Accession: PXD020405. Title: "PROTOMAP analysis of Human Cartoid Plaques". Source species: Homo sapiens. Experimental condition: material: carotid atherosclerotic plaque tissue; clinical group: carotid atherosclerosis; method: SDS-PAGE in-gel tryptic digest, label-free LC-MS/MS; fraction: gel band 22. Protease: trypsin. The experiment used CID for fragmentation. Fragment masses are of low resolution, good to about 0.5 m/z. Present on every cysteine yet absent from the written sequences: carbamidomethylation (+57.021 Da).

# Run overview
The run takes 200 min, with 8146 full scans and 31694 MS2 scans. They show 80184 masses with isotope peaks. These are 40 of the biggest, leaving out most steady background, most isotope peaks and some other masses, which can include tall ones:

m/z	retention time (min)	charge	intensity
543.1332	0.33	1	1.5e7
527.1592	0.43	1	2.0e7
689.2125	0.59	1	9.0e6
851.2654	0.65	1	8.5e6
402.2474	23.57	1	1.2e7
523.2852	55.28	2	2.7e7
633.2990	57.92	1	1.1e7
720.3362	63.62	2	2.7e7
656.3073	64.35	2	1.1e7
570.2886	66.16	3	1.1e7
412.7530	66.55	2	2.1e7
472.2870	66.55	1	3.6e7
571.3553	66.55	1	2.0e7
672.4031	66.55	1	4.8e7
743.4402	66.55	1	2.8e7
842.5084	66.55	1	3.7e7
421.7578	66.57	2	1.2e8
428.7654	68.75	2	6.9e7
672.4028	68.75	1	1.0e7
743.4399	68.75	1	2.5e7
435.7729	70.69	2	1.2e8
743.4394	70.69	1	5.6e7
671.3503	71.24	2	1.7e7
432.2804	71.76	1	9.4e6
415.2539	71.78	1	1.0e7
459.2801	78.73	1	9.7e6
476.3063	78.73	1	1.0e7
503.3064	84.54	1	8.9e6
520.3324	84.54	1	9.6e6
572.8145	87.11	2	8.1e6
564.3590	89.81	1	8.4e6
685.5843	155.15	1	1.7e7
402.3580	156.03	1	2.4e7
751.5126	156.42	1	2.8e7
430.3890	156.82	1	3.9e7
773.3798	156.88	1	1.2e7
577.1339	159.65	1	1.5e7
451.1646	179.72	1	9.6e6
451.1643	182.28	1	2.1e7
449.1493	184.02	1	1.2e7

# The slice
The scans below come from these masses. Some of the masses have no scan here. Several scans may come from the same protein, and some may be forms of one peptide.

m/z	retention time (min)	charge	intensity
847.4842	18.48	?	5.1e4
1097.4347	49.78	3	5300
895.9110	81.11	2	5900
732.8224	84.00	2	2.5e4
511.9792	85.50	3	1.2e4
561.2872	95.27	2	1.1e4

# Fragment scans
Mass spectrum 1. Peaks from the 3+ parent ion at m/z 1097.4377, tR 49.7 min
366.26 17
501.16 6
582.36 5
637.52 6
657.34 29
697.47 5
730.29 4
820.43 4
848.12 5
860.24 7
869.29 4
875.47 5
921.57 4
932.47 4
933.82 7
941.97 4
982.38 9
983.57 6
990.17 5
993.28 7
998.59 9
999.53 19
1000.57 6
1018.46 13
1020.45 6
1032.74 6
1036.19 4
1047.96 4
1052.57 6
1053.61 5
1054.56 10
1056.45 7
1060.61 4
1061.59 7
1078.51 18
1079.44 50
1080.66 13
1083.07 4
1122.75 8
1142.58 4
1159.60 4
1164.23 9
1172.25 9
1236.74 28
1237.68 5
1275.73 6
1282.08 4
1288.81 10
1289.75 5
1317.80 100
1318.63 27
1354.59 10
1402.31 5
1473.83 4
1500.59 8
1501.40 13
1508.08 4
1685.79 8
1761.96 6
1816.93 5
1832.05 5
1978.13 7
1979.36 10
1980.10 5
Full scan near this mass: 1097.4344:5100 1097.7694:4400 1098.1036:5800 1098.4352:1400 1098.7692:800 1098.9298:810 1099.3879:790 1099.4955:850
What each peak is: none
Rank 1: no peptide assigned

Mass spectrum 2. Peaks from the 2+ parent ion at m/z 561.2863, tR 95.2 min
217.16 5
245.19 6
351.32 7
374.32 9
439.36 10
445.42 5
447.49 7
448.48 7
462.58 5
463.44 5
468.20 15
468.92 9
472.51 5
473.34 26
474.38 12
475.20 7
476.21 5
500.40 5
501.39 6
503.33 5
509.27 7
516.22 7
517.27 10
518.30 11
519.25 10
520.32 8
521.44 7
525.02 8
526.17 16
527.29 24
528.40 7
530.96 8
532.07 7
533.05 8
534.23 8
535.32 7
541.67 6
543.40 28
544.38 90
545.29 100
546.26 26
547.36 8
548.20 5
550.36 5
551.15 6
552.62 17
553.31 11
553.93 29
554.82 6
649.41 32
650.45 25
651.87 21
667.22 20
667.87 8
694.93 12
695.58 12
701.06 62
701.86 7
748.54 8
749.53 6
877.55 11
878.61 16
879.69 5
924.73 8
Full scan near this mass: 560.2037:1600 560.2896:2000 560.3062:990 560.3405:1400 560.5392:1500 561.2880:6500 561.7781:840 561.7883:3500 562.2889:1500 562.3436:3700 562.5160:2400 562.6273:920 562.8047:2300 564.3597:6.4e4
What each peak is:
mz,ion
649.41,y5
748.54,y6 +V
877.55,y7 +E
439.36,y7 2+
245.19,b2 +ML
374.32,b3 +E
473.34,b4 +V
217.16,a2
445.42,a4
Rank 1: MLEVPYVDR (90%)

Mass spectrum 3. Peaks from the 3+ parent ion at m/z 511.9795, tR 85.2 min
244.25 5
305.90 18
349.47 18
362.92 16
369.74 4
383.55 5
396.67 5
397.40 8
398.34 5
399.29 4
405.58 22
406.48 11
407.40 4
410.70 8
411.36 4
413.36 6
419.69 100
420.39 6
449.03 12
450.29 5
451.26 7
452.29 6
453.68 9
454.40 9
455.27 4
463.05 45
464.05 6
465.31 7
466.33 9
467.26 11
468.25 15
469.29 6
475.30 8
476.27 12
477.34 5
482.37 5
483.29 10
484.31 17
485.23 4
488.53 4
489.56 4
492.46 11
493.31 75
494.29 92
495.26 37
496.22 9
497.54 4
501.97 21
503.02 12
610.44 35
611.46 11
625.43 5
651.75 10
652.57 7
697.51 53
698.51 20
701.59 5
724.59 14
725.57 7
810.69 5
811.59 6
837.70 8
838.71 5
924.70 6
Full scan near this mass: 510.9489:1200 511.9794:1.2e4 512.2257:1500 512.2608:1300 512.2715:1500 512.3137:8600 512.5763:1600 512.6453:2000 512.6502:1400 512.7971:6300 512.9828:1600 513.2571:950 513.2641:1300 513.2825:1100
What each peak is:
mz,ion
497.54,y4
610.44,y5 +I
305.90,y5 2+
837.70,y7 +VK
419.69,y7 2+
484.31,y8 2+ +E
493.31,y13 3+
467.26,b5
697.51,b7 +TE
349.47,b7 2+
924.70,b9 +VK
463.05,b9 2+
450.29,b5-NH3
611.46,y5 M+1
698.51,b7 M+1
838.71,y7 M+1
Rank 1: GR[Methyl]PAATEVKIPKPR (80%)

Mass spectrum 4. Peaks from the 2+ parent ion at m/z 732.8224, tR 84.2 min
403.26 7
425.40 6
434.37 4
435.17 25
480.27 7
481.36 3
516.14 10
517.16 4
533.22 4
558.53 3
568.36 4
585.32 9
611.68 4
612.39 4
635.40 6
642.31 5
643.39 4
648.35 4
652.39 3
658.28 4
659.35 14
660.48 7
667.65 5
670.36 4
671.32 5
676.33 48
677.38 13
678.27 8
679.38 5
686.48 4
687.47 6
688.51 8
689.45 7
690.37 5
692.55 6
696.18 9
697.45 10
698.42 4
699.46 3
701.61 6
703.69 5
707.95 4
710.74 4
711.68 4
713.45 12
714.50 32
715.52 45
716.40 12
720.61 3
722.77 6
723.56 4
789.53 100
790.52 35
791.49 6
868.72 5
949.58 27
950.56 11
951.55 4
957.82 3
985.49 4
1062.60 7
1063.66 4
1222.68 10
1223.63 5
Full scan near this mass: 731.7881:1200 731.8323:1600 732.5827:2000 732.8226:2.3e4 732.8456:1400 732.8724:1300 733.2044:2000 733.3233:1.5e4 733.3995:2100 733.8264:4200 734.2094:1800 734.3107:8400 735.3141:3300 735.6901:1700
What each peak is:
mz,ion
480.27,y4
692.55,y6 +PD
789.53,y7 +P
949.58,y8 +C
1062.60,y9 +L
1222.68,y10 +C
403.26,b3 +NQC
516.14,b4 +L
676.33,b5 +C
985.49,b8 +PPD
658.28,b5-H2O
659.35,b5-NH3
648.35,a5
517.16,b4 M+1
660.48,b5-NH3 M+1
677.38,b5 M+1
790.52,y7 M+1
950.56,y8 M+1
1063.66,y9 M+1
1223.63,y10 M+1
Rank 1: NQCLCPPDFTGR (99%)

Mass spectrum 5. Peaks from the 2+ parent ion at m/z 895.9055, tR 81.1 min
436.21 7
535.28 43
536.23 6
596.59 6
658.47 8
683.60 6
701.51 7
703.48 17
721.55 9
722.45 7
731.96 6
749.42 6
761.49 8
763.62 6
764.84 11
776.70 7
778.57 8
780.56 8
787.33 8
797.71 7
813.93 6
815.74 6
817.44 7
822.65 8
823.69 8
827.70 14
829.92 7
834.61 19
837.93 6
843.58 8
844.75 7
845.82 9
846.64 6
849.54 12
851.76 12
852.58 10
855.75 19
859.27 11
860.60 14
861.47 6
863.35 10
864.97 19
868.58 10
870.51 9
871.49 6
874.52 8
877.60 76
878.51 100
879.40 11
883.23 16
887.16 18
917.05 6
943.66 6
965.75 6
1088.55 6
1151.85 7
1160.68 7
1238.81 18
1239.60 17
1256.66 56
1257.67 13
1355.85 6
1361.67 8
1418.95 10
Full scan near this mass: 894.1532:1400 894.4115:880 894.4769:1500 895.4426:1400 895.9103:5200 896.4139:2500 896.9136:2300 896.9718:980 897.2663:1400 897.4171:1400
What each peak is:
mz,ion
1088.55,y15
1256.66,y17 +PA
1355.85,y18 +V
436.21,b3 +FCQ
535.28,b4 +V
703.48,b6 +PA
817.44,b8 +GG
1160.68,b13
1361.67,b16 +GGS
1418.95,b17 +G
870.51,b9-H2O
860.60,a9
887.16,prec-H2O 2+
536.23,b4 M+1
Rank 1: FCQVPAGGAGGGTGGSGPGLS (65%)

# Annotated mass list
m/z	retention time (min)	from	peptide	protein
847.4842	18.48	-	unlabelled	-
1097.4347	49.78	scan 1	unlabelled	-
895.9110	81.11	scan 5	FCQVPAGGAGGGTGGSGPGLS (uncertain)	LTBP3, if the peptide is right
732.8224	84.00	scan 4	NQCLCPPDFTGR	LTBP3
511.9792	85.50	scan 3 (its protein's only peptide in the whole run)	GR[Methyl]PAATEVKIPKPR (uncertain)	PSIP1, if the peptide is right (rests on one peptide)
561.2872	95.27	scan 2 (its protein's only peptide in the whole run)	MLEVPYVDR	F10 (rests on one peptide)